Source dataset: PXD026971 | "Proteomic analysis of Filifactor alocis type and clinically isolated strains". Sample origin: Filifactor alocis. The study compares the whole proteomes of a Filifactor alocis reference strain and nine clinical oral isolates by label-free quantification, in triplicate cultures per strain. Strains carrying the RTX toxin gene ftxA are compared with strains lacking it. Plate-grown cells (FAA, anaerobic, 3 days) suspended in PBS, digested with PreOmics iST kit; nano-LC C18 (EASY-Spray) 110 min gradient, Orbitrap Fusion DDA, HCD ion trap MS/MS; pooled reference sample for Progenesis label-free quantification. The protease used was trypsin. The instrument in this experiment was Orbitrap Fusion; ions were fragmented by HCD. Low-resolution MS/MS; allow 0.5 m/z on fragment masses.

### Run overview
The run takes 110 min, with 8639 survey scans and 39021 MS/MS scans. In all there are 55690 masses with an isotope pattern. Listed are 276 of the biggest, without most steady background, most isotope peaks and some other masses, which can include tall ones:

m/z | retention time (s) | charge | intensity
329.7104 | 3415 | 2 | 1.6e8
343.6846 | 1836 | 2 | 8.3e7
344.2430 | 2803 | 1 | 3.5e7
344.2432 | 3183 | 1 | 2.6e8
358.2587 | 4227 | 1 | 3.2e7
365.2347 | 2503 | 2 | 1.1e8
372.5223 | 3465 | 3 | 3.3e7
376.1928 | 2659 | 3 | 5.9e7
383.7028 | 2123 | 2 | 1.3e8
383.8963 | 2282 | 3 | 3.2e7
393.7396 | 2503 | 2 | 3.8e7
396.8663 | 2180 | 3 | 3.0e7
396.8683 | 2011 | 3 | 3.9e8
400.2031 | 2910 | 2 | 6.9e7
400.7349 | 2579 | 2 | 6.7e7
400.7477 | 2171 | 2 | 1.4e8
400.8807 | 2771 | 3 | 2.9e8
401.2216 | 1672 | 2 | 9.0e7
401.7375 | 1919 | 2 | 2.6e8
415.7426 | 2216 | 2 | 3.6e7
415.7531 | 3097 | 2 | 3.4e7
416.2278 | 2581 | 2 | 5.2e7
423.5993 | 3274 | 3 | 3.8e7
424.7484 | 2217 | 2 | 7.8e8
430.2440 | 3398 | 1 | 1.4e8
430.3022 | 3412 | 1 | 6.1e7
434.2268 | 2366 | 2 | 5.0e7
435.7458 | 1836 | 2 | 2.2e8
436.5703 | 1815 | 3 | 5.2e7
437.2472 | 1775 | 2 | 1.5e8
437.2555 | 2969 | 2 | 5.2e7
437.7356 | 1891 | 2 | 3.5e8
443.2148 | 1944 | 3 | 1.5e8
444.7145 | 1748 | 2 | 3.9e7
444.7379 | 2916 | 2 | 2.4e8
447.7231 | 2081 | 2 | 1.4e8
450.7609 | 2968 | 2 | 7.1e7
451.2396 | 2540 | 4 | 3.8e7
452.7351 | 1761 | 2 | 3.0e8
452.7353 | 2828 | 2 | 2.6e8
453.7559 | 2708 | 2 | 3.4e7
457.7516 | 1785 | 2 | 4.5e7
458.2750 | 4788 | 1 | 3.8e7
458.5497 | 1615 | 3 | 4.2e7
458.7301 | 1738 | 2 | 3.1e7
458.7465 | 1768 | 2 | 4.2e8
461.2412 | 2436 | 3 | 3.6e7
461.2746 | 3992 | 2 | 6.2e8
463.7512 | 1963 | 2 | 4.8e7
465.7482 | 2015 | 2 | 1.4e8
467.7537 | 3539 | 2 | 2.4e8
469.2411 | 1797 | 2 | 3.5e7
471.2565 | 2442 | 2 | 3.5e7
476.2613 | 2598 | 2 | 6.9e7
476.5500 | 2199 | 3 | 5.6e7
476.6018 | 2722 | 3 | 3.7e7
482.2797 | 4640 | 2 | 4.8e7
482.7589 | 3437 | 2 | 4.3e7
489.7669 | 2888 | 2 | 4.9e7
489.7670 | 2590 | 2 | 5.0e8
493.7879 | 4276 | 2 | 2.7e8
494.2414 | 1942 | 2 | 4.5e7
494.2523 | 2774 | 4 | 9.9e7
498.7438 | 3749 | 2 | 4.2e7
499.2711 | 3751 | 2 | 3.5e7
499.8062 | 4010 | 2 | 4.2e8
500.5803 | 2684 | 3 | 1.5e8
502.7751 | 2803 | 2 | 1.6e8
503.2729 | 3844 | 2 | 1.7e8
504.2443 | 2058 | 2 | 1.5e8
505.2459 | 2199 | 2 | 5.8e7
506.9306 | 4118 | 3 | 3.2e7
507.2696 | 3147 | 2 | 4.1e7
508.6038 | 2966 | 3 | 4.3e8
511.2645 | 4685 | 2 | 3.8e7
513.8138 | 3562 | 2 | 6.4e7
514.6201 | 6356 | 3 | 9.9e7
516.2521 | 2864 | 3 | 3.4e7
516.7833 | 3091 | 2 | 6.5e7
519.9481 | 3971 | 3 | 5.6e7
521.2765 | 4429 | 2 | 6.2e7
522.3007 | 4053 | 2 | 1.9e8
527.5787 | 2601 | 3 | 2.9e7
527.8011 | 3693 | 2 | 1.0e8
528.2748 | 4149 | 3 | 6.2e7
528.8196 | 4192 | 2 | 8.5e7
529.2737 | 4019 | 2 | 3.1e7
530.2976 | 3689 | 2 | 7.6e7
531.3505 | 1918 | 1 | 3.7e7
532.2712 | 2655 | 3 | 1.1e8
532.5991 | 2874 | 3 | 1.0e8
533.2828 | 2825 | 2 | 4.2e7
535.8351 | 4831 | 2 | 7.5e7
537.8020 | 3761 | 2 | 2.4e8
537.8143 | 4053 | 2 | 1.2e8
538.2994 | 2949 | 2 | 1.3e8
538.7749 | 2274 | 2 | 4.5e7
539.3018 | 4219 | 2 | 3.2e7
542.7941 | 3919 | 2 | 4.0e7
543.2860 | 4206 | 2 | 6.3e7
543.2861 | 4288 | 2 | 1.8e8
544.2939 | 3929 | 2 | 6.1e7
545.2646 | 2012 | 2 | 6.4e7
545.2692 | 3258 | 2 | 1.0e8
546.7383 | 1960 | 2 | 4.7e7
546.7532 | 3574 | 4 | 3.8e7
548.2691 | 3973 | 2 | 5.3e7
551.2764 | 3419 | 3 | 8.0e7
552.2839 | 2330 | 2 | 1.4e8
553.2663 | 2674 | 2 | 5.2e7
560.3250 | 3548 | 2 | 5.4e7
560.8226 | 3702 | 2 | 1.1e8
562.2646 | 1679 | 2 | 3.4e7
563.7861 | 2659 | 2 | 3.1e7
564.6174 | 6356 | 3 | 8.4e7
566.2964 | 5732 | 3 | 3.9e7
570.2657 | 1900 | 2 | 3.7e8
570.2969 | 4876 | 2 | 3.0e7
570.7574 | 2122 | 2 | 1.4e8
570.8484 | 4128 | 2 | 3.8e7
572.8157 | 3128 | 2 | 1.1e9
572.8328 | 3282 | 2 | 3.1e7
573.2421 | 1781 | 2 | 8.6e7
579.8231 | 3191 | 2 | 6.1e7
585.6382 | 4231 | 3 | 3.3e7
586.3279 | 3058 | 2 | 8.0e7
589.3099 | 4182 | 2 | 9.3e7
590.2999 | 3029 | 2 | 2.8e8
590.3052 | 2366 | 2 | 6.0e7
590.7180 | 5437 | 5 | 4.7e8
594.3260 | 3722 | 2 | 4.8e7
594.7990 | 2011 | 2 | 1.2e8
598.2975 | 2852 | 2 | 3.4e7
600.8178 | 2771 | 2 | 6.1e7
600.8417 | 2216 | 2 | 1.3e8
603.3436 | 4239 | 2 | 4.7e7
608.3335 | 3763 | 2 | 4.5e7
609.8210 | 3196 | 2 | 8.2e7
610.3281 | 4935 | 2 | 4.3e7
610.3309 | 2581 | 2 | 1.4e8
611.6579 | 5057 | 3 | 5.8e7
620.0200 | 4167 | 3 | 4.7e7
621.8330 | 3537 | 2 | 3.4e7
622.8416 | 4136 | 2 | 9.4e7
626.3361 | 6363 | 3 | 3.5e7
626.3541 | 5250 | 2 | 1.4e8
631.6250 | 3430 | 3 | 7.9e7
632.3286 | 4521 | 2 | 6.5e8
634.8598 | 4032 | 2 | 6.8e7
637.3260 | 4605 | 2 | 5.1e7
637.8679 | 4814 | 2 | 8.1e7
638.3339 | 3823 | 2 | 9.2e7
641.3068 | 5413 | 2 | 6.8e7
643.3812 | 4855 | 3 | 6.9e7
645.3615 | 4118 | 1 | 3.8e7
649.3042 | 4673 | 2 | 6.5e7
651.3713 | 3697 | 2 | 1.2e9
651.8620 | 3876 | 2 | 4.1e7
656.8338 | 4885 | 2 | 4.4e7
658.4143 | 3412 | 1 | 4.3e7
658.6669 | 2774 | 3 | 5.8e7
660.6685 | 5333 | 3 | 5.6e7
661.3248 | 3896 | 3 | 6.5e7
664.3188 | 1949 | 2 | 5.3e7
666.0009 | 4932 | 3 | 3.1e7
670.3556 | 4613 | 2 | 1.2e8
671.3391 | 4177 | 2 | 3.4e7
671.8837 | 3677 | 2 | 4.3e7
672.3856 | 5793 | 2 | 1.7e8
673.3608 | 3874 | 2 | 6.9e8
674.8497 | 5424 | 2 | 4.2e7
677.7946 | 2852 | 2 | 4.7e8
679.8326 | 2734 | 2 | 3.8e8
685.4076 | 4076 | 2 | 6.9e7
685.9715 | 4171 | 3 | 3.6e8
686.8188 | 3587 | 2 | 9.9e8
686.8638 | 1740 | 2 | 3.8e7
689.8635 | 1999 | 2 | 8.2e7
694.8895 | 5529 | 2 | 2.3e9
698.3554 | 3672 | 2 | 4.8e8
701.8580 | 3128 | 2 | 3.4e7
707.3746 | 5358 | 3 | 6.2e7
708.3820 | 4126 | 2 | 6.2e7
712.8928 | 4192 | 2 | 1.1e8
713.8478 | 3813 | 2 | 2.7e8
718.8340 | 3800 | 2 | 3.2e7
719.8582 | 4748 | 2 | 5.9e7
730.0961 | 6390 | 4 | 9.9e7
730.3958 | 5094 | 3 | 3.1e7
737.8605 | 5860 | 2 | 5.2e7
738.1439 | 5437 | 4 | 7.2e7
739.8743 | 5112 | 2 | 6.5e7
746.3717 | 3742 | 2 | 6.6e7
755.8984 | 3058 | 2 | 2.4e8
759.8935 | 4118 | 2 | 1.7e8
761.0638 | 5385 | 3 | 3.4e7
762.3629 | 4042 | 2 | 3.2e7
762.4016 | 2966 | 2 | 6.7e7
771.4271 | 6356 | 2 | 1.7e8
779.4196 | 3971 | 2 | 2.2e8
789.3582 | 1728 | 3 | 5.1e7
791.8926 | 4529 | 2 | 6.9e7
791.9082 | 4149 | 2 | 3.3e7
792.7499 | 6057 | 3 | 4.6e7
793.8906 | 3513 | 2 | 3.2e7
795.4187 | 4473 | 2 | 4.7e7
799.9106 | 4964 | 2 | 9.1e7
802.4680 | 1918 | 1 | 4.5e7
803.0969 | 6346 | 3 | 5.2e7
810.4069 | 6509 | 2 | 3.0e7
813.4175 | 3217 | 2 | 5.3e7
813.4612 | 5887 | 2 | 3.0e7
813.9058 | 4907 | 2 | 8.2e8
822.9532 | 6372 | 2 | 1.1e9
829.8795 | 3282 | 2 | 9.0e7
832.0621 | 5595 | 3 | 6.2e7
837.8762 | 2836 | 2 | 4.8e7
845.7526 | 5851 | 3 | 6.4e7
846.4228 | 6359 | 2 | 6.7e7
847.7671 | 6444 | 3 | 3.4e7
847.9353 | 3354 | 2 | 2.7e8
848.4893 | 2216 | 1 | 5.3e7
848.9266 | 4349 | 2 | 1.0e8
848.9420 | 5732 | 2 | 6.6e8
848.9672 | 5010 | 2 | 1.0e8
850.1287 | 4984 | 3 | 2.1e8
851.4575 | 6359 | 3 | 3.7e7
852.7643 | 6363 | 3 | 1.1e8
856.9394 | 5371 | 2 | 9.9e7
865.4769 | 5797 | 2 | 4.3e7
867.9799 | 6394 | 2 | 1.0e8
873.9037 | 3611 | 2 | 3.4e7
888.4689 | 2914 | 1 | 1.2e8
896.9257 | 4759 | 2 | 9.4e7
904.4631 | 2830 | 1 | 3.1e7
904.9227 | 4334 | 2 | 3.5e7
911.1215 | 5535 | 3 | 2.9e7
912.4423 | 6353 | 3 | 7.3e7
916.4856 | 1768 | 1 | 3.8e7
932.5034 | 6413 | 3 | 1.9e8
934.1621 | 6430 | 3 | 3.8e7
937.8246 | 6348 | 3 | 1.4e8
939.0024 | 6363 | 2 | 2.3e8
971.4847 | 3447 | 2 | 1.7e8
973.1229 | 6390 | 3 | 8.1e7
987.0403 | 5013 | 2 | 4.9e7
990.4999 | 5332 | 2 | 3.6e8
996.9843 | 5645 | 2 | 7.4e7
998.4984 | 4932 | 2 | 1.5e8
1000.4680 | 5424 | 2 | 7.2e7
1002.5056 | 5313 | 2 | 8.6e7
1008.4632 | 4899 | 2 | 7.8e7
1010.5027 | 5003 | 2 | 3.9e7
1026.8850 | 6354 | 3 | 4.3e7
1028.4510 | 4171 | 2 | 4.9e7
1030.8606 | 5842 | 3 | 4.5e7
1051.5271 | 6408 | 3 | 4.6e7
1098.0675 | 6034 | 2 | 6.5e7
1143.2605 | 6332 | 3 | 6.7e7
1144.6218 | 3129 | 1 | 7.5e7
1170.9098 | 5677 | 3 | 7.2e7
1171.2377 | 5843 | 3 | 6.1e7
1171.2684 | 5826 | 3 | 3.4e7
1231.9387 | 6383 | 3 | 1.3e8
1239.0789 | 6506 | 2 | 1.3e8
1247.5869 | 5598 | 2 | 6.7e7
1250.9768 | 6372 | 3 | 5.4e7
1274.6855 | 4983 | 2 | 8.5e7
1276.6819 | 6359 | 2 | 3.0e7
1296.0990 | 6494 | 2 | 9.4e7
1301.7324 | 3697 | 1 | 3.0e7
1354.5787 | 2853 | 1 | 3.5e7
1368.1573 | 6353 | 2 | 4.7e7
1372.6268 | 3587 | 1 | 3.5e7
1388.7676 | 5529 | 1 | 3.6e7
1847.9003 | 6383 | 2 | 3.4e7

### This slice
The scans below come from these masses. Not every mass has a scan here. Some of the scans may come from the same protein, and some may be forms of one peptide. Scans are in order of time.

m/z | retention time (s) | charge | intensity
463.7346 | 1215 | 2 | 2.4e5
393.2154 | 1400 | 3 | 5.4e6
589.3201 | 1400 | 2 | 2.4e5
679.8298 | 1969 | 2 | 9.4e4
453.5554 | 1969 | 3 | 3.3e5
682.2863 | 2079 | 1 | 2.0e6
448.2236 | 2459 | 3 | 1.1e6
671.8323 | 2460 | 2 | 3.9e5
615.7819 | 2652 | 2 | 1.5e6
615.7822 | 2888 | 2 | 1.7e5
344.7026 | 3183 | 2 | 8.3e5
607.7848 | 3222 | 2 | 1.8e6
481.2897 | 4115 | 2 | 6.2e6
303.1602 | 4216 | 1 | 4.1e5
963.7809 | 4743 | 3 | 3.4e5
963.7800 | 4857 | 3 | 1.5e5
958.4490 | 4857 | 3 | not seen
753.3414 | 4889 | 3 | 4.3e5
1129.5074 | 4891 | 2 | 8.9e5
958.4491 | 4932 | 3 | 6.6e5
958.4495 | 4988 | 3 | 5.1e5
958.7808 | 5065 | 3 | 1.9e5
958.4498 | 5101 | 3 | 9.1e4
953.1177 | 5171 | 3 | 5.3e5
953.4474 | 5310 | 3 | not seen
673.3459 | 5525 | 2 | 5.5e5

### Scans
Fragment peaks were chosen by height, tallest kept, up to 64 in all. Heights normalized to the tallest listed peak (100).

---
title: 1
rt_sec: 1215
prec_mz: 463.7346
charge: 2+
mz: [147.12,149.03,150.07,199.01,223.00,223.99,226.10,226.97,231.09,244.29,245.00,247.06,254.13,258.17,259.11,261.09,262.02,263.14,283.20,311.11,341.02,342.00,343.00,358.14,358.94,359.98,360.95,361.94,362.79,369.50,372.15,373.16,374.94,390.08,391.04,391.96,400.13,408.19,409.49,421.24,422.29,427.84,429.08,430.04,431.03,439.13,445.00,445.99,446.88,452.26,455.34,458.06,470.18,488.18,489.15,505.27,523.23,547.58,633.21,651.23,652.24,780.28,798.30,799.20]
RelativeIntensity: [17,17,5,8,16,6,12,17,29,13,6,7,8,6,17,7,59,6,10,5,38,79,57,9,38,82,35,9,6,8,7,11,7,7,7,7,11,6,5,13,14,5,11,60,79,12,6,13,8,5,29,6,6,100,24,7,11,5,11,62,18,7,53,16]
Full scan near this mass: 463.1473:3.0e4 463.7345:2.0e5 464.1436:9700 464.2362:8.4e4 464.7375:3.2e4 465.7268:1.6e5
Fragment annotation: [(147.12, "y1 +K"), (262.02, "y2 +D"), (391.04, "y3 +E"), (488.18, "y4 +P"), (651.23, "y5 +Y"), (798.30, "y6 +F"), (439.13, "b3 +KFY"), (373.16, "y3-H2O"), (470.18, "y4-H2O"), (633.21, "y5-H2O"), (258.17, "b2-H2O"), (259.11, "b2-NH3"), (421.24, "b3-H2O"), (422.29, "b3-NH3"), (489.15, "y4 iso1"), (652.24, "y5 iso1"), (799.20, "y6 iso1")]
Likeliest peptide: KFYPEDK
Reliability: very high
Could also be: n/a

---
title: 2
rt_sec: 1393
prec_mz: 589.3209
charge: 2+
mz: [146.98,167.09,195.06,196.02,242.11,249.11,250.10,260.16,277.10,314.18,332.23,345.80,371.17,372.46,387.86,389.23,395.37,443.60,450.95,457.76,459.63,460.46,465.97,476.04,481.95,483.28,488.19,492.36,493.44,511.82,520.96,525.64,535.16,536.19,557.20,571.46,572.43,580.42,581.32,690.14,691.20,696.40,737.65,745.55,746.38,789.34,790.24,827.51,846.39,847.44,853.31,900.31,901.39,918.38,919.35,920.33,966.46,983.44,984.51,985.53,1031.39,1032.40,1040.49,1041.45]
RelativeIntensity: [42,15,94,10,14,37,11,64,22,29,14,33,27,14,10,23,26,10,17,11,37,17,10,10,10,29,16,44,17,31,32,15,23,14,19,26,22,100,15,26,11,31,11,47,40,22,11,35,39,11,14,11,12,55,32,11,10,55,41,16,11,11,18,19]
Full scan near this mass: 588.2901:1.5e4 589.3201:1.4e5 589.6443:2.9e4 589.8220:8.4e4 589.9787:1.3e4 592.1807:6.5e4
Fragment annotation: [(146.98, "y1 +K"), (260.16, "y2 +L"), (389.23, "y3 +E"), (488.19, "y4 +V"), (745.55, "y7 +GSI"), (846.39, "y8 +T"), (983.44, "y9 +H"), (492.36, "y9²⁺"), (1040.49, "y10 +G"), (520.96, "y10²⁺"), (195.06, "b2 +HG"), (690.14, "b7"), (345.80, "b7²⁺"), (789.34, "b8 +V"), (918.38, "b9 +E"), (459.63, "b9²⁺"), (1031.39, "b10 +L"), (242.11, "y2-H2O"), (371.17, "y3-H2O"), (966.46, "y9-NH3"), (900.31, "b9-H2O"), (167.09, "a2"), (580.42, "p-H2O²⁺"), (691.20, "b7 iso1"), (790.24, "b8 iso1"), (847.44, "y8 iso1"), (919.35, "b9 iso1"), (984.51, "y9 iso1")]
Likeliest peptide: HGHTGSIVELK
Reliability: very high
Could also be: n/a

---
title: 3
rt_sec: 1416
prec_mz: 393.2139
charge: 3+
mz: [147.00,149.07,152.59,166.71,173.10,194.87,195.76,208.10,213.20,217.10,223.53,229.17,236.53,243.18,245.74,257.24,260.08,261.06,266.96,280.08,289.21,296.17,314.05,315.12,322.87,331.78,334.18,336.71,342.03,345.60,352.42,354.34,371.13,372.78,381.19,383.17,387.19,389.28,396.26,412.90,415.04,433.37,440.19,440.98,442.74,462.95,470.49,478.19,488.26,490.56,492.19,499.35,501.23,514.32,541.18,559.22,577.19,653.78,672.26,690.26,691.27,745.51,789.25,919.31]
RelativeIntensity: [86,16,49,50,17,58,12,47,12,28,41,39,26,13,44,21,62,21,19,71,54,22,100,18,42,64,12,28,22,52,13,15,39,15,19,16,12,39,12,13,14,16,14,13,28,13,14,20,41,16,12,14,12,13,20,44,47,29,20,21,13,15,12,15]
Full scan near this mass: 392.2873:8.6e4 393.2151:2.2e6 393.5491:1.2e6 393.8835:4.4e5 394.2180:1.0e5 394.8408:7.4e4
Same neutral mass as scan 2, at another charge and at about the same time. The peaks in common include that scan's b7²⁺, b8, y1, y2, y3, y4, y7 and y9²⁺.
Fragment annotation: [(147.00, "y1 +K"), (260.08, "y2 +L"), (389.28, "y3 +E"), (488.26, "y4 +V"), (745.51, "y7 +GSI"), (492.19, "y9²⁺ +HT"), (194.87, "b2 +HG"), (166.71, "b3²⁺ +H"), (217.10, "b4²⁺ +T"), (245.74, "b5²⁺ +G"), (577.19, "b6 +S"), (289.21, "b6²⁺"), (690.26, "b7 +I"), (345.60, "b7²⁺"), (789.25, "b8 +V"), (314.05, "b3-H2O")]
Likeliest peptide: HGHTGSIVELK
Reliability: high
Could also be: n/a

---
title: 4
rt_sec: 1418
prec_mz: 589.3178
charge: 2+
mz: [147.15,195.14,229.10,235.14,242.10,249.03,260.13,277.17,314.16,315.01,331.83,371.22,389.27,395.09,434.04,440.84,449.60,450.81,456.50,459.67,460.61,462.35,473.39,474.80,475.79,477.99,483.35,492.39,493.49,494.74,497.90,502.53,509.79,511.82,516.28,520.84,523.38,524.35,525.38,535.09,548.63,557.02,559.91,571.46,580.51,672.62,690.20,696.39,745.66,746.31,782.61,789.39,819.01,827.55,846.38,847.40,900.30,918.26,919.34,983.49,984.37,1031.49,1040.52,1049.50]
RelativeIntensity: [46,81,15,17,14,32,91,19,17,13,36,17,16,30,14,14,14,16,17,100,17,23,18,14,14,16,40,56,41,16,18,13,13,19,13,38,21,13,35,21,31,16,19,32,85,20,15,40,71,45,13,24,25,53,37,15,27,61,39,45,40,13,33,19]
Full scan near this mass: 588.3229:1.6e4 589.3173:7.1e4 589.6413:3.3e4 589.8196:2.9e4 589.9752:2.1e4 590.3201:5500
The same neutral mass as scan 3, in a different charge state and at about the same time. Recurring here: scan 3's b2, b7, b8, y1, y2, y3, y7 and y9²⁺.
Fragment annotation: [(147.15, "y1 +K"), (260.13, "y2 +L"), (389.27, "y3 +E"), (745.66, "y7"), (846.38, "y8 +T"), (983.49, "y9 +H"), (492.39, "y9²⁺"), (1040.52, "y10 +G"), (520.84, "y10²⁺"), (195.14, "b2 +HG"), (690.20, "b7"), (789.39, "b8 +V"), (918.26, "b9 +E"), (1031.49, "b10 +L"), (242.10, "y2-H2O"), (371.22, "y3-H2O"), (314.16, "b3-H2O"), (900.30, "b9-H2O"), (580.51, "p-H2O²⁺"), (847.40, "y8 iso1"), (919.34, "b9 iso1")]
Likeliest peptide: HGHTGSIVELK
Reliability: very high
Could also be: n/a

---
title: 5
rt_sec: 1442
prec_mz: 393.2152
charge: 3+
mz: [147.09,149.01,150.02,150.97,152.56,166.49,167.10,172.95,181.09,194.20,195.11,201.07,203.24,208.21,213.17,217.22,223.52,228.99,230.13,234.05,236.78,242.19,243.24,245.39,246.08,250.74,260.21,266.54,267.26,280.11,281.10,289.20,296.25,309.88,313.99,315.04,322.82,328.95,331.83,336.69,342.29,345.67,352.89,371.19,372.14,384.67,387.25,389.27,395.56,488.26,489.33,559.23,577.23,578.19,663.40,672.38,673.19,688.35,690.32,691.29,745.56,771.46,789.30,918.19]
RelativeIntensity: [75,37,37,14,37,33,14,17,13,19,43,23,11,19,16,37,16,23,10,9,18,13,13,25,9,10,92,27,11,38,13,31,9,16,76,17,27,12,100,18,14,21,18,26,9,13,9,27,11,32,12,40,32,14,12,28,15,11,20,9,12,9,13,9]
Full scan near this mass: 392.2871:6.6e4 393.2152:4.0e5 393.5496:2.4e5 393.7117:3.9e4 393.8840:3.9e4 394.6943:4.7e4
The same neutral mass as scan 4, at another charge and at about the same time. Recurring here: that scan's b2, b7, b8, y1, y2, y3 and y7.
Fragment annotation: [(147.09, "y1 +K"), (260.21, "y2 +L"), (389.27, "y3 +E"), (488.26, "y4 +V"), (688.35, "y6 +SI"), (745.56, "y7 +G"), (195.11, "b2 +HG"), (166.49, "b3²⁺ +H"), (217.22, "b4²⁺ +T"), (246.08, "b5²⁺ +G"), (577.23, "b6 +S"), (289.20, "b6²⁺"), (690.32, "b7 +I"), (345.67, "b7²⁺"), (789.30, "b8 +V"), (242.19, "y2-H2O"), (371.19, "y3-H2O"), (236.78, "b5-H2O²⁺"), (559.23, "b6-H2O"), (280.11, "b6-H2O²⁺"), (167.10, "a2"), (372.14, "y3-H2O iso1"), (489.33, "y4 iso1"), (578.19, "b6 iso1"), (691.29, "b7 iso1")]
Likeliest peptide: HGHTGSIVELK
Reliability: very high
Could also be: n/a

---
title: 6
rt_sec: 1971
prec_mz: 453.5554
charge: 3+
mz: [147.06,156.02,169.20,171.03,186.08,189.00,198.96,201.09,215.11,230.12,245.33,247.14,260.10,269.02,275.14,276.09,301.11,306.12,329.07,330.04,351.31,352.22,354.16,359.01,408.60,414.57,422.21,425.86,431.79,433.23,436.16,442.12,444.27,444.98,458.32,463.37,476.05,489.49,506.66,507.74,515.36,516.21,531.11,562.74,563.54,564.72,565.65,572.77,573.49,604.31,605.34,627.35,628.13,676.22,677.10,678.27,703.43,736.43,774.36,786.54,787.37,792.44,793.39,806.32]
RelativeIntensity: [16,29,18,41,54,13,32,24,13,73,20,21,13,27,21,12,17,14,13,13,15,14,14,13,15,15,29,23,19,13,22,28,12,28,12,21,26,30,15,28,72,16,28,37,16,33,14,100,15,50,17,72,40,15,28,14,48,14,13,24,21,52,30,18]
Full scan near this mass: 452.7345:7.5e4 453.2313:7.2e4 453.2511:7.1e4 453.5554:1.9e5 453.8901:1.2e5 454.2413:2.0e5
Fragment annotation: [(147.06, "y1 +K"), (275.14, "y2 +K"), (489.49, "y4 +TI"), (604.31, "y5 +D"), (703.43, "y6 +V"), (425.86, "y7²⁺ +M[+15.9949]"), (189.00, "a2"), (605.34, "y5 iso1")]
Likeliest peptide: ESEYM[+15.9949]VDTIKK
Reliability: very high
Could also be: n/a

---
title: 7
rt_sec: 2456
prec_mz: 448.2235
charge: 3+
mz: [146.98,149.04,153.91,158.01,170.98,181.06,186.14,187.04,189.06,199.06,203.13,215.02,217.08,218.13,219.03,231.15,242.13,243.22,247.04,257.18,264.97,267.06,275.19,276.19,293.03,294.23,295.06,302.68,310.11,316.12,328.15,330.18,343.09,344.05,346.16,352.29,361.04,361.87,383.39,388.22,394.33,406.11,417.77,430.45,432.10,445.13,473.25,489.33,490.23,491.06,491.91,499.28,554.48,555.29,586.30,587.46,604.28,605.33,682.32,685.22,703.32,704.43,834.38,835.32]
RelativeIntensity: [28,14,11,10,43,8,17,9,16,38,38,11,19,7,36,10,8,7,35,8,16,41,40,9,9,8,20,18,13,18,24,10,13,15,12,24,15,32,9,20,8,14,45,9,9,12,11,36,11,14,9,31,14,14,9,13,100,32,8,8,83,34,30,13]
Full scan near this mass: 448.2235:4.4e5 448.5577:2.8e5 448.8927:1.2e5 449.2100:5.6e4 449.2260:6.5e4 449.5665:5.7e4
Compared with scan 6, this peptide measures about 16.00 Da lighter. Shared peaks include that scan's y1, y2, y4, y5 and y6. Moved by the same mass, divided by the ion's charge: that scan's y7²⁺ to 417.77.
Fragment annotation: [(146.98, "y1 +K"), (275.19, "y2 +K"), (388.22, "y3 +I"), (489.33, "y4 +T"), (604.28, "y5 +D"), (302.68, "y5²⁺"), (703.32, "y6 +V"), (352.29, "y6²⁺"), (834.38, "y7 +M"), (417.77, "y7²⁺"), (499.28, "y8²⁺ +Y"), (217.08, "b2 +ES"), (346.16, "b3 +E"), (685.22, "y6-H2O"), (491.06, "b4-H2O"), (189.06, "a2"), (490.23, "y4 iso1"), (605.33, "y5 iso1"), (704.43, "y6 iso1"), (835.32, "y7 iso1")]
Likeliest peptide: ESEYMVDTIKK
Reliability: very high
Could also be: n/a

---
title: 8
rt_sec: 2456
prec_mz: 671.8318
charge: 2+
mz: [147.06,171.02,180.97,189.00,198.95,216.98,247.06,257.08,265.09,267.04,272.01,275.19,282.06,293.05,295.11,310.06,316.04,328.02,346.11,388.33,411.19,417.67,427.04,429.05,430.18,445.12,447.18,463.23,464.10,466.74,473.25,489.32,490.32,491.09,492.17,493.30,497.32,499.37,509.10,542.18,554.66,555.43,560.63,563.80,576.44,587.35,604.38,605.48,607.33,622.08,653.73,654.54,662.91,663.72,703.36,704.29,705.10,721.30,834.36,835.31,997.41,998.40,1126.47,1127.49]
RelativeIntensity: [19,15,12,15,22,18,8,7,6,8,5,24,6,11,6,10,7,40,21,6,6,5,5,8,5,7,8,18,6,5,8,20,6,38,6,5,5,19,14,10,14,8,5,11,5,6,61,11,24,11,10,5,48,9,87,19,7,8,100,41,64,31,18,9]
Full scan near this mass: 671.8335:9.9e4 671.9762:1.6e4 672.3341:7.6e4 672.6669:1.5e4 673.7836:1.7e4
The same neutral mass as scan 7, in a different charge state and at about the same time. Recurring here: scan 7's y2, y3, y4, y5, y6, y7, y7²⁺ and y8²⁺.
Fragment annotation: [(147.06, "y1 +K"), (275.19, "y2 +K"), (388.33, "y3 +I"), (489.32, "y4 +T"), (604.38, "y5 +D"), (703.36, "y6 +V"), (834.36, "y7 +M"), (417.67, "y7²⁺"), (997.41, "y8 +Y"), (499.37, "y8²⁺"), (1126.47, "y9 +E"), (563.80, "y9²⁺"), (607.33, "y10²⁺ +S"), (216.98, "b2 +ES"), (346.11, "b3 +E"), (509.10, "b4 +Y"), (257.08, "y2-H2O"), (587.35, "y5-NH3"), (198.95, "b2-H2O"), (328.02, "b3-H2O"), (491.09, "b4-H2O"), (622.08, "b5-H2O"), (721.30, "b6-H2O"), (189.00, "a2"), (662.91, "p-H2O²⁺"), (490.32, "y4 iso1"), (492.17, "b4-H2O iso1"), (605.48, "y5 iso1"), (704.29, "y6 iso1"), (835.31, "y7 iso1"), (998.40, "y8 iso1"), (1127.49, "y9 iso1")]
Likeliest peptide: ESEYMVDTIKK
Reliability: very high
Could also be: n/a

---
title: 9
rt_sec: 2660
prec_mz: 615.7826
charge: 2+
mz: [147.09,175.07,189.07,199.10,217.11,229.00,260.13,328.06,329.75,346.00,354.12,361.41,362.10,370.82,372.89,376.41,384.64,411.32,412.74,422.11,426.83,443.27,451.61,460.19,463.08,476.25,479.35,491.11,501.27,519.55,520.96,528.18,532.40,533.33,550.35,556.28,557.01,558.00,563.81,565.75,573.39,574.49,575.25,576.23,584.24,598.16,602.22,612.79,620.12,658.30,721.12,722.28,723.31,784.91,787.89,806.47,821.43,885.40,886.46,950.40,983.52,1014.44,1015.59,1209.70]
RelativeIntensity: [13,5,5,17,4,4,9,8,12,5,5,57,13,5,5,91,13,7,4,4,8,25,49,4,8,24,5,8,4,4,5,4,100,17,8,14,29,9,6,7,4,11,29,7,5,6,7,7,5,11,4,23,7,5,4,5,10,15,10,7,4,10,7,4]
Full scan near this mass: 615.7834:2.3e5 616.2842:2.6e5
Compared with scan 6, this peptide measures about 128.09 Da lighter. Shared peaks include that scan's y1. Shifted by that mass: that scan's y5 to 476.25 (y4 here), y6 to 575.25 (y5 here).
Fragment annotation: [(147.09, "y1 +K"), (260.13, "y2 +I"), (476.25, "y4 +DT"), (575.25, "y5 +V"), (722.28, "y6 +M[+15.9949]"), (885.40, "y7 +Y"), (443.27, "y7²⁺"), (1014.44, "y8 +E"), (217.11, "b2 +ES"), (346.00, "b3 +E"), (199.10, "b2-H2O"), (328.06, "b3-H2O"), (491.11, "b4-H2O"), (189.07, "a2"), (361.41, "y3 or y6²⁺"), (576.23, "y5 iso1"), (723.31, "y6 iso1"), (886.46, "y7 iso1"), (1015.59, "y8 iso1")]
Likeliest peptide: ESEYM[+15.9949]VDTIK
Reliability: very high
Could also be: n/a

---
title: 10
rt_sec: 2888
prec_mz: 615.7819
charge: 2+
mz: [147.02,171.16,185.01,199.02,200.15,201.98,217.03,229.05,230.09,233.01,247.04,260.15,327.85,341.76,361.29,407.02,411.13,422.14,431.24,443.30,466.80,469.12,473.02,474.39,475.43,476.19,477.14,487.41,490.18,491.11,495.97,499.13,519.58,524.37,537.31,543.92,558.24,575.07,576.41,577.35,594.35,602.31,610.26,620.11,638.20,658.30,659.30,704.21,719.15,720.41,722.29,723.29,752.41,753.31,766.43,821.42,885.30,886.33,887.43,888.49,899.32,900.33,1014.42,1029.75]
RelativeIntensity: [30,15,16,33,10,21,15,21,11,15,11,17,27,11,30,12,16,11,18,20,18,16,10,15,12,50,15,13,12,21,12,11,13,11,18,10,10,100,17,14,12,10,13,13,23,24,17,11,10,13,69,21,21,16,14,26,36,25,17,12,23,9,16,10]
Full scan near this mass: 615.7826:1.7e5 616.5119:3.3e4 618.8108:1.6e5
Same precursor as scan 9, but 4 min later. Recurring here: that scan's y1, y2, y4, y5, y6, y7, y7²⁺ and y8.
Fragment annotation: [(147.02, "y1 +K"), (260.15, "y2 +I"), (361.29, "y3 +T"), (476.19, "y4 +D"), (575.07, "y5 +V"), (722.29, "y6 +M[+15.9949]"), (885.30, "y7 +Y"), (443.30, "y7²⁺"), (1014.42, "y8 +E"), (217.03, "b2 +ES"), (558.24, "y5-NH3"), (199.02, "b2-H2O"), (491.11, "b4-H2O"), (638.20, "b5-H2O"), (477.14, "y4 iso1"), (723.29, "y6 iso1"), (886.33, "y7 iso1")]
Likeliest peptide: ESEYM[+15.9949]VDTIK
Reliability: very high
Could also be: n/a

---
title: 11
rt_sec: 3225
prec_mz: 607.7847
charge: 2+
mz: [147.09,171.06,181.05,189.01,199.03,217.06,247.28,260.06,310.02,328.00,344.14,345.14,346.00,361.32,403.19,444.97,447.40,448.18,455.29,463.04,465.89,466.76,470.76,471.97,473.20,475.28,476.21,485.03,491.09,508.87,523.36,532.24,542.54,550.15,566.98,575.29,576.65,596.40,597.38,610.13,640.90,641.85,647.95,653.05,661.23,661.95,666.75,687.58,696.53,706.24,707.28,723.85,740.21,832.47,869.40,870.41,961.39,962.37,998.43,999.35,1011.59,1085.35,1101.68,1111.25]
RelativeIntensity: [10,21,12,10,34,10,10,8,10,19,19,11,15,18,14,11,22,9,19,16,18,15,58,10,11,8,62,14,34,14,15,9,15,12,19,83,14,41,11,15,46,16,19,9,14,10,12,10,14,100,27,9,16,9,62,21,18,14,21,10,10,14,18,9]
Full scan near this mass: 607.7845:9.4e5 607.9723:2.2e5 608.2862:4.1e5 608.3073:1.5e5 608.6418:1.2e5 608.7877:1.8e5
Relative to scan 10, this peptide measures about 15.99 Da lighter. Recurring here: that scan's b2, y1, y2, y3, y4 and y5. Shifted by that mass: scan 10's y6 to 706.24, y7 to 869.40, y8 to 998.43.
Fragment annotation: [(147.09, "y1 +K"), (260.06, "y2 +I"), (361.32, "y3 +T"), (476.21, "y4 +D"), (575.29, "y5 +V"), (706.24, "y6 +M"), (869.40, "y7 +Y"), (998.43, "y8 +E"), (1085.35, "y9 +S"), (217.06, "b2 +ES"), (346.00, "b3 +E"), (344.14, "y3-NH3"), (199.03, "b2-H2O"), (328.00, "b3-H2O"), (491.09, "b4-H2O"), (189.01, "a2"), (707.28, "y6 iso1"), (870.41, "y7 iso1"), (999.35, "y8 iso1")]
Likeliest peptide: ESEYMVDTIK
Reliability: very high
Could also be: n/a

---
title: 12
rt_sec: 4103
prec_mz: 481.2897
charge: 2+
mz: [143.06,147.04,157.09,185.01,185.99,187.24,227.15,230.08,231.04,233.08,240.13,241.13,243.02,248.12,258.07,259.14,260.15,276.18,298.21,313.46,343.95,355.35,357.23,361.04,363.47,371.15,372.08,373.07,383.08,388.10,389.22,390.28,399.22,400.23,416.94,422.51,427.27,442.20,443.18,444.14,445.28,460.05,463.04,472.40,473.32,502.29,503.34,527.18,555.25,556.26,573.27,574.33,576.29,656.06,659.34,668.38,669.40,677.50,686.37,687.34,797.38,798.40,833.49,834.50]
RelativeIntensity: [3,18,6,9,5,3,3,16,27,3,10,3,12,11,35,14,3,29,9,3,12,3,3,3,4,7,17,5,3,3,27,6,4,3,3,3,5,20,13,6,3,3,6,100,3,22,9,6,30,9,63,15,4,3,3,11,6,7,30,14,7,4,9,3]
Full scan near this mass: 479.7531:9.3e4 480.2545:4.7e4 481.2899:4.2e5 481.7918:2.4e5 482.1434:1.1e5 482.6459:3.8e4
Fragment annotation: [(147.04, "y1 +K"), (502.29, "y4 +LLE"), (343.95, "y6²⁺ +IA"), (833.49, "y7 +F"), (258.07, "b2-H2O"), (442.20, "b4-H2O"), (555.25, "b5-H2O"), (797.38, "b7-H2O"), (248.12, "a2"), (276.18, "y2 or b2"), (372.08, "b3-NH3 or y3-NH3"), (389.22, "y3 or b3"), (573.27, "y5 or b5"), (668.38, "b6-H2O or y6-H2O"), (686.37, "y6 or b6"), (472.40, "p-H2O²⁺"), (503.34, "y4 iso1"), (834.50, "y7 iso1")]
Likeliest peptide: QFIALLEK
Reliability: very high
Could also be: n/a

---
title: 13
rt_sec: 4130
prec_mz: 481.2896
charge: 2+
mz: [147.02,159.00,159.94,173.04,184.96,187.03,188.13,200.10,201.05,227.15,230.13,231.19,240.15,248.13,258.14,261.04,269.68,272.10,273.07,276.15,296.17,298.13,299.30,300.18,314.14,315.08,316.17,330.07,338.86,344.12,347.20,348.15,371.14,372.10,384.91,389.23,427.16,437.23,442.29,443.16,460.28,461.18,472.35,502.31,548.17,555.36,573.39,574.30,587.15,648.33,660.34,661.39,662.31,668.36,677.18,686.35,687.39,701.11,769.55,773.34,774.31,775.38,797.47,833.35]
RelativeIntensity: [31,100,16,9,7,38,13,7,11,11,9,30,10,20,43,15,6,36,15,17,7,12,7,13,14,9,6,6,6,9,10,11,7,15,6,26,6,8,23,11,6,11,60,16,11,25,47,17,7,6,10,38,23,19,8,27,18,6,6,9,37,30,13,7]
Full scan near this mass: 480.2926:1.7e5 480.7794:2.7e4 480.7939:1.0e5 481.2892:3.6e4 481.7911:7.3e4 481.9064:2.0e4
Fragment annotation: [(147.02, "y1 +K"), (502.31, "y4 +LLE"), (573.39, "y5 +A"), (460.28, "b4"), (258.14, "b2-H2O"), (372.10, "b3-NH3"), (442.29, "b4-H2O"), (668.36, "b6-H2O"), (797.47, "b7-H2O"), (248.13, "a2"), (276.15, "b2 or y2"), (389.23, "y3 or b3"), (555.36, "b5-H2O or y5-H2O"), (686.35, "y6 or b6"), (472.35, "p-H2O²⁺"), (574.30, "y5 iso1")]
Likeliest peptide: QFIALLEK
Reliability: very high
Could also be: n/a

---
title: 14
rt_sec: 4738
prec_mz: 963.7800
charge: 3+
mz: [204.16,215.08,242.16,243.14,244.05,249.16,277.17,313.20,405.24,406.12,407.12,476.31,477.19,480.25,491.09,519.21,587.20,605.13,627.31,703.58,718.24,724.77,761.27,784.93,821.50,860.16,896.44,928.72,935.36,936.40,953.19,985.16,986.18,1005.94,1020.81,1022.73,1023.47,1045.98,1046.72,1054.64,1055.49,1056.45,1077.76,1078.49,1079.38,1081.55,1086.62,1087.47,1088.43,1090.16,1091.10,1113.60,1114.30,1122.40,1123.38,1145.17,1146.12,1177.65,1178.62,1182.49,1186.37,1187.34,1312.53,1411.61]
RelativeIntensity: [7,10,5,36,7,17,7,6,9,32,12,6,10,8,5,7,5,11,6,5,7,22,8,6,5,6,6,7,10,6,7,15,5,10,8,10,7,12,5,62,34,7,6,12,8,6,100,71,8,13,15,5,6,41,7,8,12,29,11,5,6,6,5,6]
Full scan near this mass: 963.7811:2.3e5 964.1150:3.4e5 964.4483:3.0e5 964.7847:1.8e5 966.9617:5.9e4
Fragment annotation: [(204.16, "y2 +GK"), (480.25, "y4 +YI"), (627.31, "y5 +F"), (935.36, "y8 +GNH"), (1312.53, "y11 +MM[+15.9949]V"), (1411.61, "y12 +V"), (1086.62, "y20²⁺"), (724.77, "y20³⁺"), (1122.40, "y21²⁺ +A"), (243.14, "b2 +IE"), (406.12, "b3 +Y"), (519.21, "b4 +I"), (718.24, "b6 +QA"), (1054.64, "b20-H2O²⁺"), (215.08, "a2"), (407.12, "b3 iso1"), (936.40, "y8 iso1")]
Likeliest peptide: IEYIQAPGTM[+15.9949]EGGDVMM[+15.9949]VGNHFYIGK
Reliability: low
Could also be: IEYIQAPGTM[+15.9949]EGGDVM[+15.9949]MVGNHFYIGK (very low); IEYIQAPGTMEGGDVM[+15.9949]M[+15.9949]VGNHFYIGK (very low)
Too few site-determining ions to place the modification firmly.

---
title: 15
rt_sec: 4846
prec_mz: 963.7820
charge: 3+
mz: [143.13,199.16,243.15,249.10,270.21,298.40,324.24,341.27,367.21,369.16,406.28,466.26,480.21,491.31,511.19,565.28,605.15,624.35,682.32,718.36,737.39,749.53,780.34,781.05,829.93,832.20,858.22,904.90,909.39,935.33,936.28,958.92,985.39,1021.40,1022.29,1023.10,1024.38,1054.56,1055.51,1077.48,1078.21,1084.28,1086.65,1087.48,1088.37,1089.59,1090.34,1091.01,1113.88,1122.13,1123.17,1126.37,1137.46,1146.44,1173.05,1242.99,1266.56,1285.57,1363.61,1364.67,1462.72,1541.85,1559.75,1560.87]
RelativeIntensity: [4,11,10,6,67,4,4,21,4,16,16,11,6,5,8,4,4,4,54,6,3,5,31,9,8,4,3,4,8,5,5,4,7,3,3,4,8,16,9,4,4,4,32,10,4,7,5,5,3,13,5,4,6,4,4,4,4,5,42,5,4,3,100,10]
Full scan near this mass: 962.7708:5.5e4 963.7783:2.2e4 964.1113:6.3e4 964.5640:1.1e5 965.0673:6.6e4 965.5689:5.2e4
Fragment annotation: [(480.21, "y4"), (935.33, "y8"), (958.92, "y17²⁺"), (1086.65, "y20²⁺ +PGT"), (1122.13, "y21²⁺ +A"), (243.15, "b2 +IE"), (406.28, "b3 +Y"), (718.36, "b6 +IQA"), (1462.72, "b14"), (1054.56, "b20-H2O²⁺"), (491.31, "a4")]
Likeliest peptide: IEYIQAPGTMEGGDVM[+15.9949]M[+15.9949]VGNHFYIGK
Reliability: low
Could also be: IEYIQAPGTM[+15.9949]EGGDVMM[+15.9949]VGNHFYIGK (very low); IEYIQAPGTM[+15.9949]EGGDVM[+15.9949]MVGNHFYIGK (very low)
Too few site-determining ions to place the modification firmly.

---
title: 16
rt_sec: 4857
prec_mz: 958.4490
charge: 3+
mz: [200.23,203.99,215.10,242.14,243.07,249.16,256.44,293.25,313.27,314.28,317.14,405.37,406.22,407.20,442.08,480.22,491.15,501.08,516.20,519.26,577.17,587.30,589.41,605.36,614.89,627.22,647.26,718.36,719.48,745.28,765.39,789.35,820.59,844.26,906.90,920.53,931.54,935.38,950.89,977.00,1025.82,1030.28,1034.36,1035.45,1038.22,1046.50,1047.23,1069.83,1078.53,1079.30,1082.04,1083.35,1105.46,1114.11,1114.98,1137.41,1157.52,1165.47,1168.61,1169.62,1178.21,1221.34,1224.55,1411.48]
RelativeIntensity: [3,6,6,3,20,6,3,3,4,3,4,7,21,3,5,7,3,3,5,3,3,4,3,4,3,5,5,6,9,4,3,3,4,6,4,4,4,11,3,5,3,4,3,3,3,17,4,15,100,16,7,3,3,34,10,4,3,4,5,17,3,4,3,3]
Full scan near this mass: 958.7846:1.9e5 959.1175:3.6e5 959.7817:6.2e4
Fragment annotation: [(203.99, "y2 +GK"), (317.14, "y3 +I"), (480.22, "y4 +Y"), (627.22, "y5 +F"), (935.38, "y8 +GNH"), (1165.47, "y10 +MV"), (950.89, "y17²⁺"), (1078.53, "y20²⁺ +PGT"), (719.48, "y20³⁺"), (1114.11, "y21²⁺ +A"), (1178.21, "y22²⁺ +Q"), (243.07, "b2 +IE"), (406.22, "b3 +Y"), (519.26, "b4 +I"), (647.26, "b5 +Q"), (718.36, "b6 +A"), (1169.62, "y22-NH3²⁺"), (1046.50, "b20-H2O²⁺"), (215.10, "a2"), (1069.83, "y20-NH3²⁺ or y20-H2O²⁺"), (407.20, "b3 iso1")]
Likeliest peptide: IEYIQAPGTMEGGDVM[+15.9949]MVGNHFYIGK
Reliability: low
Could also be: IEYIQAPGTM[+15.9949]EGGDVMMVGNHFYIGK (very low); IEYIQAPGTMEGGDVMM[+15.9949]VGNHFYIGK (very low)
Too few site-determining ions to place the modification firmly.

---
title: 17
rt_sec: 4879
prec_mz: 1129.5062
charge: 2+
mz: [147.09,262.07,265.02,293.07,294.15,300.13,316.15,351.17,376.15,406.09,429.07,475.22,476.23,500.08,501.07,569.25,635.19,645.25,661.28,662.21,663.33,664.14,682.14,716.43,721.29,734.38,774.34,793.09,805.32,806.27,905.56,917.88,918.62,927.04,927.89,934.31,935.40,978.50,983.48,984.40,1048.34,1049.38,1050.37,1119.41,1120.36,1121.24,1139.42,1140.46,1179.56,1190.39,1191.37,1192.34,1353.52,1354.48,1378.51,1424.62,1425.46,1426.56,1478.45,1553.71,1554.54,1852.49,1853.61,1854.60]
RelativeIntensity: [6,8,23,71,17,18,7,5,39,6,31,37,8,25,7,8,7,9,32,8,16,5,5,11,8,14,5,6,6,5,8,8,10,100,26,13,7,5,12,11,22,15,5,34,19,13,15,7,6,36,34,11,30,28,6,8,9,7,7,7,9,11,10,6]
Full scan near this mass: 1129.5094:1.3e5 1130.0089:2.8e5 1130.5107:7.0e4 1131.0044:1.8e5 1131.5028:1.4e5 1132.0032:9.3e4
Fragment annotation: [(147.09, "y1 +K"), (262.07, "y2 +D"), (376.15, "y3 +N"), (475.22, "y4 +V"), (661.28, "y5 +W"), (774.34, "y6 +I"), (934.31, "y7 +C[+57.0215]"), (1048.34, "y8 +N"), (1119.41, "y9 +A"), (1190.39, "y10 +A"), (1353.52, "y11 +Y"), (1424.62, "y12 +A"), (1553.71, "y13 +E"), (927.04, "y16²⁺ +PSD"), (983.48, "y17²⁺ +I"), (293.07, "b2 +YE"), (406.09, "b3 +I"), (1139.42, "b10"), (917.88, "y16-H2O²⁺"), (265.02, "a2"), (476.23, "y4 iso1"), (662.21, "y5 iso1"), (935.40, "y7 iso1"), (1049.38, "y8 iso1"), (1140.46, "b10 iso1"), (1191.37, "y10 iso1"), (1354.48, "y11 iso1"), (1554.54, "y13 iso1")]
Likeliest peptide: YEIPSDEAYAANC[+57.0215]IWVNDK
Reliability: very high
Could also be: n/a

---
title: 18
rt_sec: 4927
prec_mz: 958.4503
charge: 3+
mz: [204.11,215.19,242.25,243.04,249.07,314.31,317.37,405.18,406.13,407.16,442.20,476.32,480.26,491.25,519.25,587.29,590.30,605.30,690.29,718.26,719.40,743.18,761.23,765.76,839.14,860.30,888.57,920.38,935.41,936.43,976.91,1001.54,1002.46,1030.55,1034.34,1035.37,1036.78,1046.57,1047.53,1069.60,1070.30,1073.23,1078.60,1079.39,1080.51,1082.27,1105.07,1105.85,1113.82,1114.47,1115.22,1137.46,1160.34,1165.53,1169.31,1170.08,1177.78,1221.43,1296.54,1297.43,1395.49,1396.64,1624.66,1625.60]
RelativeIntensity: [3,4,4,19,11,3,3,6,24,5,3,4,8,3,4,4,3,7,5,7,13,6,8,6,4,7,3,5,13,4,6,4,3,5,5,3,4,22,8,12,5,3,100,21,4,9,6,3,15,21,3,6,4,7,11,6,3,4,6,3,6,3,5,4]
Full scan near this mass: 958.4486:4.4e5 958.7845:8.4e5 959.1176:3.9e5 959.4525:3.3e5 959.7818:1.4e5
Fragment annotation: [(204.11, "y2 +GK"), (480.26, "y4 +YI"), (314.31, "y5²⁺ +F"), (935.41, "y8 +GNH"), (1034.34, "y9 +V"), (1165.53, "y10 +M"), (1296.54, "y11 +M"), (1395.49, "y12 +V"), (1624.66, "y15 +GGD"), (1001.54, "y18²⁺ +TM[+15.9949]E"), (1078.60, "y20²⁺ +PG"), (719.40, "y20³⁺"), (1114.47, "y21²⁺ +A"), (243.04, "b2 +IE"), (406.13, "b3 +Y"), (519.25, "b4 +I"), (718.26, "b6 +QA"), (920.38, "b17²⁺"), (860.30, "y7-H2O"), (1069.60, "y20-H2O²⁺"), (1105.07, "y21-H2O²⁺"), (1046.57, "b20-H2O²⁺"), (491.25, "a4"), (690.29, "a6"), (1169.31, "y22-H2O²⁺ or y22-NH3²⁺"), (407.16, "b3 iso1"), (936.43, "y8 iso1"), (1035.37, "y9 iso1"), (1297.43, "y11 iso1"), (1396.64, "y12 iso1"), (1625.60, "y15 iso1")]
Likeliest peptide: IEYIQAPGTM[+15.9949]EGGDVMMVGNHFYIGK
Reliability: very high
Could also be: n/a

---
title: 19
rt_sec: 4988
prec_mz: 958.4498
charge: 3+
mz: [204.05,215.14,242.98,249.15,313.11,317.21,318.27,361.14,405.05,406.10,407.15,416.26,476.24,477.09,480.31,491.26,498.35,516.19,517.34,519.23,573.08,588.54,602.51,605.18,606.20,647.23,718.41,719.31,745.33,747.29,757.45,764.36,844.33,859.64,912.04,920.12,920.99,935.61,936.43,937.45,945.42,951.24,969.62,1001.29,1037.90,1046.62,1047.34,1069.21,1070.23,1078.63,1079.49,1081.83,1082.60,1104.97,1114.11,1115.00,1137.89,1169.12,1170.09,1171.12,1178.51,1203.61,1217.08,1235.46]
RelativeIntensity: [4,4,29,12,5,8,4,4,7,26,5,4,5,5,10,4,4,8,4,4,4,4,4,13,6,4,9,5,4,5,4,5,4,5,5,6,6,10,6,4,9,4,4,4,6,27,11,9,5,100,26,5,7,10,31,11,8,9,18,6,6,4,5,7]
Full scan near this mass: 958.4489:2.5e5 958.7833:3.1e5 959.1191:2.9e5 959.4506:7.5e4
Fragment annotation: [(204.05, "y2 +GK"), (317.21, "y3 +I"), (480.31, "y4 +Y"), (764.36, "y6 +HF"), (935.61, "y8 +GN"), (951.24, "y17²⁺"), (1078.63, "y20²⁺ +PGT"), (1114.11, "y21²⁺ +A"), (242.98, "b2 +IE"), (406.10, "b3 +Y"), (519.23, "b4 +I"), (647.23, "b5 +Q"), (718.41, "b6 +A"), (1169.12, "y22-H2O²⁺"), (1046.62, "b20-H2O²⁺"), (215.14, "a2"), (945.42, "a9"), (407.15, "b3 iso1"), (719.31, "b6 iso1"), (936.43, "y8 iso1")]
Likeliest peptide: IEYIQAPGTMEGGDVMM[+15.9949]VGNHFYIGK
Reliability: low
Could also be: IEYIQAPGTMEGGDVM[+15.9949]MVGNHFYIGK (very low); IEYIQAPGTM[+15.9949]EGGDVMMVGNHFYIGK (very low)
Too few site-determining ions to place the modification firmly.

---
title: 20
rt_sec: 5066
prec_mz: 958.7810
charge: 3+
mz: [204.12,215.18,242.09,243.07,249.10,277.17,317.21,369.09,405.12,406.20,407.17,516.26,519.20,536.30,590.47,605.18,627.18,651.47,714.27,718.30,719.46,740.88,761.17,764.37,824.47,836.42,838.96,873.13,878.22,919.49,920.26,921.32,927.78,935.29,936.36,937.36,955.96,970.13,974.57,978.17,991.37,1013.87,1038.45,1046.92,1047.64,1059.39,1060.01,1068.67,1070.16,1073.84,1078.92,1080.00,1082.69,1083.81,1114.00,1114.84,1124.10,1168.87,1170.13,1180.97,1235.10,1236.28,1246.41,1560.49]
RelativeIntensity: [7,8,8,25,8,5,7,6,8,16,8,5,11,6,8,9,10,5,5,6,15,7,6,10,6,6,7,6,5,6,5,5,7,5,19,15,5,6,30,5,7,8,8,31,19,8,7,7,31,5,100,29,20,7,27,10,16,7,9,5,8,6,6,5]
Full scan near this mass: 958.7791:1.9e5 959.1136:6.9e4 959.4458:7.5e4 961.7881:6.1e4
Fragment annotation: [(204.12, "y2 +GK"), (317.21, "y3 +I"), (627.18, "y5 +FY"), (764.37, "y6 +H"), (936.36, "y8 +GN[+0.9840]"), (1078.92, "y20²⁺"), (1235.10, "y23²⁺ +IQA"), (243.07, "b2 +IE"), (406.20, "b3 +Y"), (519.20, "b4 +I"), (718.30, "b6 +QA"), (1070.16, "y20-H2O²⁺"), (1046.92, "b20-H2O²⁺"), (215.18, "a2")]
Likeliest peptide: IEYIQAPGTMEGGDVMM[+15.9949]VGN[+0.9840]HFYIGK
Reliability: very low
Could also be: IEYIQAPGTMEGGDVM[+15.9949]MVGN[+0.9840]HFYIGK (very low); IEYIQAPGTM[+15.9949]EGGDVMMVGN[+0.9840]HFYIGK (very low); IEYIQAPGTM[+15.9949]EGGDVMMVGNHFYIGK selected as M+1 (very low)

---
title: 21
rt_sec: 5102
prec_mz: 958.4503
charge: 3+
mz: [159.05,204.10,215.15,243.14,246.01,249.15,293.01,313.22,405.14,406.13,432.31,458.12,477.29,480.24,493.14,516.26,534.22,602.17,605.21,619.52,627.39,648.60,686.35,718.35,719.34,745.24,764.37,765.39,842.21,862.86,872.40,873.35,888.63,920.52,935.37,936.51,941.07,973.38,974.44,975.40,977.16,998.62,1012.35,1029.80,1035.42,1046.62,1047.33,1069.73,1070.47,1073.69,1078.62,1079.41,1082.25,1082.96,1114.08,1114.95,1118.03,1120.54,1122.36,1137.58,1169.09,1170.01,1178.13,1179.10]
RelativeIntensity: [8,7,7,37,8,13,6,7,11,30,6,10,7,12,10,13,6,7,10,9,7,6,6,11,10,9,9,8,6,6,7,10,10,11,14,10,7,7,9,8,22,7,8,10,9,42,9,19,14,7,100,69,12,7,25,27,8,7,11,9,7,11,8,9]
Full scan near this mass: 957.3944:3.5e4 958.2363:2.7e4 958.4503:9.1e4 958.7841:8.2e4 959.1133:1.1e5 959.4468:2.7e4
Fragment annotation: [(204.10, "y2 +GK"), (159.05, "y3²⁺ +I"), (480.24, "y4 +Y"), (627.39, "y5 +F"), (764.37, "y6 +H"), (935.37, "y8 +GN"), (1029.80, "y19²⁺"), (1078.62, "y20²⁺ +P"), (1114.08, "y21²⁺ +A"), (1178.13, "y22²⁺ +Q"), (243.14, "b2 +IE"), (406.13, "b3 +Y"), (718.35, "b6 +IQA"), (872.40, "b8 +PG"), (973.38, "b9 +T"), (1120.54, "b10 +M[+15.9949]"), (920.52, "b17²⁺"), (998.62, "b19²⁺ +VG"), (1169.09, "y22-H2O²⁺"), (1046.62, "b20-H2O²⁺"), (1114.95, "b21-H2O²⁺"), (215.15, "a2"), (936.51, "y8 iso1")]
Likeliest peptide: IEYIQAPGTM[+15.9949]EGGDVMMVGNHFYIGK
Reliability: very low
Could also be: IEYIQAPGTMEGGDVMM[+15.9949]VGNHFYIGK (very low); IEYIQAPGTMEGGDVM[+15.9949]MVGNHFYIGK (very low)
Too few site-determining ions to place the modification firmly.

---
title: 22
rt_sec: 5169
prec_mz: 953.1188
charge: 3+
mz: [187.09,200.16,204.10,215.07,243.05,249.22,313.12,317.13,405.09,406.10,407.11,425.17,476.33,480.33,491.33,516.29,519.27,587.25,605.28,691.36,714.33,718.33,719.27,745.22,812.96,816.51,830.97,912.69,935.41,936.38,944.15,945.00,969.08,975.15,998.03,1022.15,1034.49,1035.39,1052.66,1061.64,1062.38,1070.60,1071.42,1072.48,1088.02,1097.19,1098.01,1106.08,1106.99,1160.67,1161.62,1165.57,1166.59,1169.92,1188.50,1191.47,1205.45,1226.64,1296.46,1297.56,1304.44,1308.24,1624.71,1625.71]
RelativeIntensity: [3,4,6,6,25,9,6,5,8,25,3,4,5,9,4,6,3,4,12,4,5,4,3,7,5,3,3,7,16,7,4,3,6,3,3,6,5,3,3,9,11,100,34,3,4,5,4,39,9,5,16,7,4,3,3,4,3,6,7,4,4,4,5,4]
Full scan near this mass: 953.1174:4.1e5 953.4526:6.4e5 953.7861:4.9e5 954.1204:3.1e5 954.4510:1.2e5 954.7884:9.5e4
Compared with scan 18, this peptide measures about 15.99 Da lighter. The peaks in common include scan 18's b6, y2, y4, y8, y9, y10, y11 and y15. Moved by the same mass, divided by the ion's charge: scan 18's y20²⁺ to 1070.60, y21²⁺ to 1106.08.
Fragment annotation: [(204.10, "y2 +GK"), (317.13, "y3 +I"), (480.33, "y4 +Y"), (935.41, "y8"), (1034.49, "y9 +V"), (1165.57, "y10 +M"), (1296.46, "y11 +M"), (1624.71, "y15"), (812.96, "y15²⁺"), (1022.15, "y19²⁺"), (1070.60, "y20²⁺ +P"), (1106.08, "y21²⁺ +A"), (1169.92, "y22²⁺ +Q"), (1226.64, "y23²⁺ +I"), (1308.24, "y24²⁺ +Y"), (243.05, "b2 +IE"), (406.10, "b3 +Y"), (519.27, "b4 +I"), (718.33, "b6 +QA"), (187.09, "y2-NH3"), (1061.64, "y20-H2O²⁺"), (1062.38, "y20-NH3²⁺"), (215.07, "a2"), (407.11, "b3 iso1"), (936.38, "y8 iso1"), (1035.39, "y9 iso1"), (1166.59, "y10 iso1"), (1297.56, "y11 iso1"), (1625.71, "y15 iso1")]
Likeliest peptide: IEYIQAPGTMEGGDVMMVGNHFYIGK
Reliability: very high
Could also be: n/a

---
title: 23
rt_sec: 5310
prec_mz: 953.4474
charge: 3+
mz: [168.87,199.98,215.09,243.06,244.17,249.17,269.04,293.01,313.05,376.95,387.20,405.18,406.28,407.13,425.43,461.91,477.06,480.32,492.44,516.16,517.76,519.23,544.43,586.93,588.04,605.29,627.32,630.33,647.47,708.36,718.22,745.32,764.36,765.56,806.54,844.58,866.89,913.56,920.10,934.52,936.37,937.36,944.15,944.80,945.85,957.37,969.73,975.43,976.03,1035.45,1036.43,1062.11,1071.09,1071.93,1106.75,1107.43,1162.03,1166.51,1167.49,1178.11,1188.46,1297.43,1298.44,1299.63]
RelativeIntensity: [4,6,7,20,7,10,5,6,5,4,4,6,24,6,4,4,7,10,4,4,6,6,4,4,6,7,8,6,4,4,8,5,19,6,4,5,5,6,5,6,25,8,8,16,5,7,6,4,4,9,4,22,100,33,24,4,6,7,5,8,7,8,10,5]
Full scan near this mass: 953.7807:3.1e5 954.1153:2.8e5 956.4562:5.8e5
Against scan 22, this peptide measures about 0.99 Da heavier. Recurring here: scan 22's b2, b3, b4, b6, y4 and y20²⁺.
Fragment annotation: [(480.32, "y4"), (627.32, "y5 +F"), (764.36, "y6 +H"), (936.37, "y8 +GN[+0.9840]"), (1035.45, "y9 +V"), (1166.51, "y10 +M"), (1071.09, "y20²⁺"), (1106.75, "y21²⁺ +A"), (243.06, "b2 +IE"), (406.28, "b3 +Y"), (519.23, "b4 +I"), (718.22, "b6 +QA"), (1062.11, "y20-H2O²⁺"), (630.33, "b5-NH3"), (215.09, "a2"), (407.13, "b3 iso1"), (765.56, "y6 iso1"), (937.36, "y8 iso1"), (1036.43, "y9 iso1"), (1167.49, "y10 iso1")]
Likeliest peptide: IEYIQAPGTMEGGDVMMVGN[+0.9840]HFYIGK
Reliability: high
Could also be: n/a

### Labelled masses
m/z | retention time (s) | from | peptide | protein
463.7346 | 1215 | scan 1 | KFYPEDK | Amidinotransferase (D6GTB6)
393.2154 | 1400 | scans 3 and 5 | HGHTGSIVELK | Amidinotransferase (D6GTB6)
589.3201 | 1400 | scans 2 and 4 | HGHTGSIVELK | Amidinotransferase (D6GTB6)
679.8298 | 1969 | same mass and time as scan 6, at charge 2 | ESEYM[+15.9949]VDTIKK | Amidinotransferase (D6GTB6)
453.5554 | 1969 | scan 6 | ESEYM[+15.9949]VDTIKK | Amidinotransferase (D6GTB6)
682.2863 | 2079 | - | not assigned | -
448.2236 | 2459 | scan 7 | ESEYMVDTIKK | Amidinotransferase (D6GTB6)
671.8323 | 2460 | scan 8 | ESEYMVDTIKK | Amidinotransferase (D6GTB6)
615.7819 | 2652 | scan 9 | ESEYM[+15.9949]VDTIK | Amidinotransferase (D6GTB6)
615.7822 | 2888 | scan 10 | ESEYM[+15.9949]VDTIK | Amidinotransferase (D6GTB6)
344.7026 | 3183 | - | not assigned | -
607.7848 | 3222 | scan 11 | ESEYMVDTIK | Amidinotransferase (D6GTB6)
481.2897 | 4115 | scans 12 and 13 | QFIALLEK | Amidinotransferase (D6GTB6)
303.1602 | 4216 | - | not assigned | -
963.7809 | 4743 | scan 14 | IEYIQAPGTM[+15.9949]EGGDVMM[+15.9949]VGNHFYIGK (site uncertain) | Amidinotransferase (D6GTB6)
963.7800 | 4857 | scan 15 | IEYIQAPGTMEGGDVM[+15.9949]M[+15.9949]VGNHFYIGK (site uncertain) | Amidinotransferase (D6GTB6)
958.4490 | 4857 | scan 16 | IEYIQAPGTMEGGDVM[+15.9949]MVGNHFYIGK (site uncertain) | Amidinotransferase (D6GTB6)
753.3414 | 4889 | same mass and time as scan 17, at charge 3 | YEIPSDEAYAANC[+57.0215]IWVNDK | Amidinotransferase (D6GTB6)
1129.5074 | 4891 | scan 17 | YEIPSDEAYAANC[+57.0215]IWVNDK | Amidinotransferase (D6GTB6)
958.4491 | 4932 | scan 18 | IEYIQAPGTM[+15.9949]EGGDVMMVGNHFYIGK | Amidinotransferase (D6GTB6)
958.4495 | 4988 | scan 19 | IEYIQAPGTMEGGDVMM[+15.9949]VGNHFYIGK (site uncertain) | Amidinotransferase (D6GTB6)
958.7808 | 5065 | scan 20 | IEYIQAPGTMEGGDVMM[+15.9949]VGN[+0.9840]HFYIGK (only a guess) | Amidinotransferase (D6GTB6), if the peptide is right
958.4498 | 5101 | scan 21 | IEYIQAPGTM[+15.9949]EGGDVMMVGNHFYIGK (site uncertain) | Amidinotransferase (D6GTB6)
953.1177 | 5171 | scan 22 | IEYIQAPGTMEGGDVMMVGNHFYIGK | Amidinotransferase (D6GTB6)
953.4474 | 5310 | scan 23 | IEYIQAPGTMEGGDVMMVGN[+0.9840]HFYIGK | Amidinotransferase (D6GTB6)
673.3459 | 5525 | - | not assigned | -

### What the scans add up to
- Scans 1, 2, 3, 4, 5, 6, 7, 8, 9, 10, 11, 12, 13, 14, 15, 16, 17, 18, 19, 21, 22 and 23: 7 peptides of Amidinotransferase (HMPREF0389_01354, D6GTB6). These scans cover residues 89-131, 142-160 and 195-213 of its 260 residues. Scan 20 may belong here too.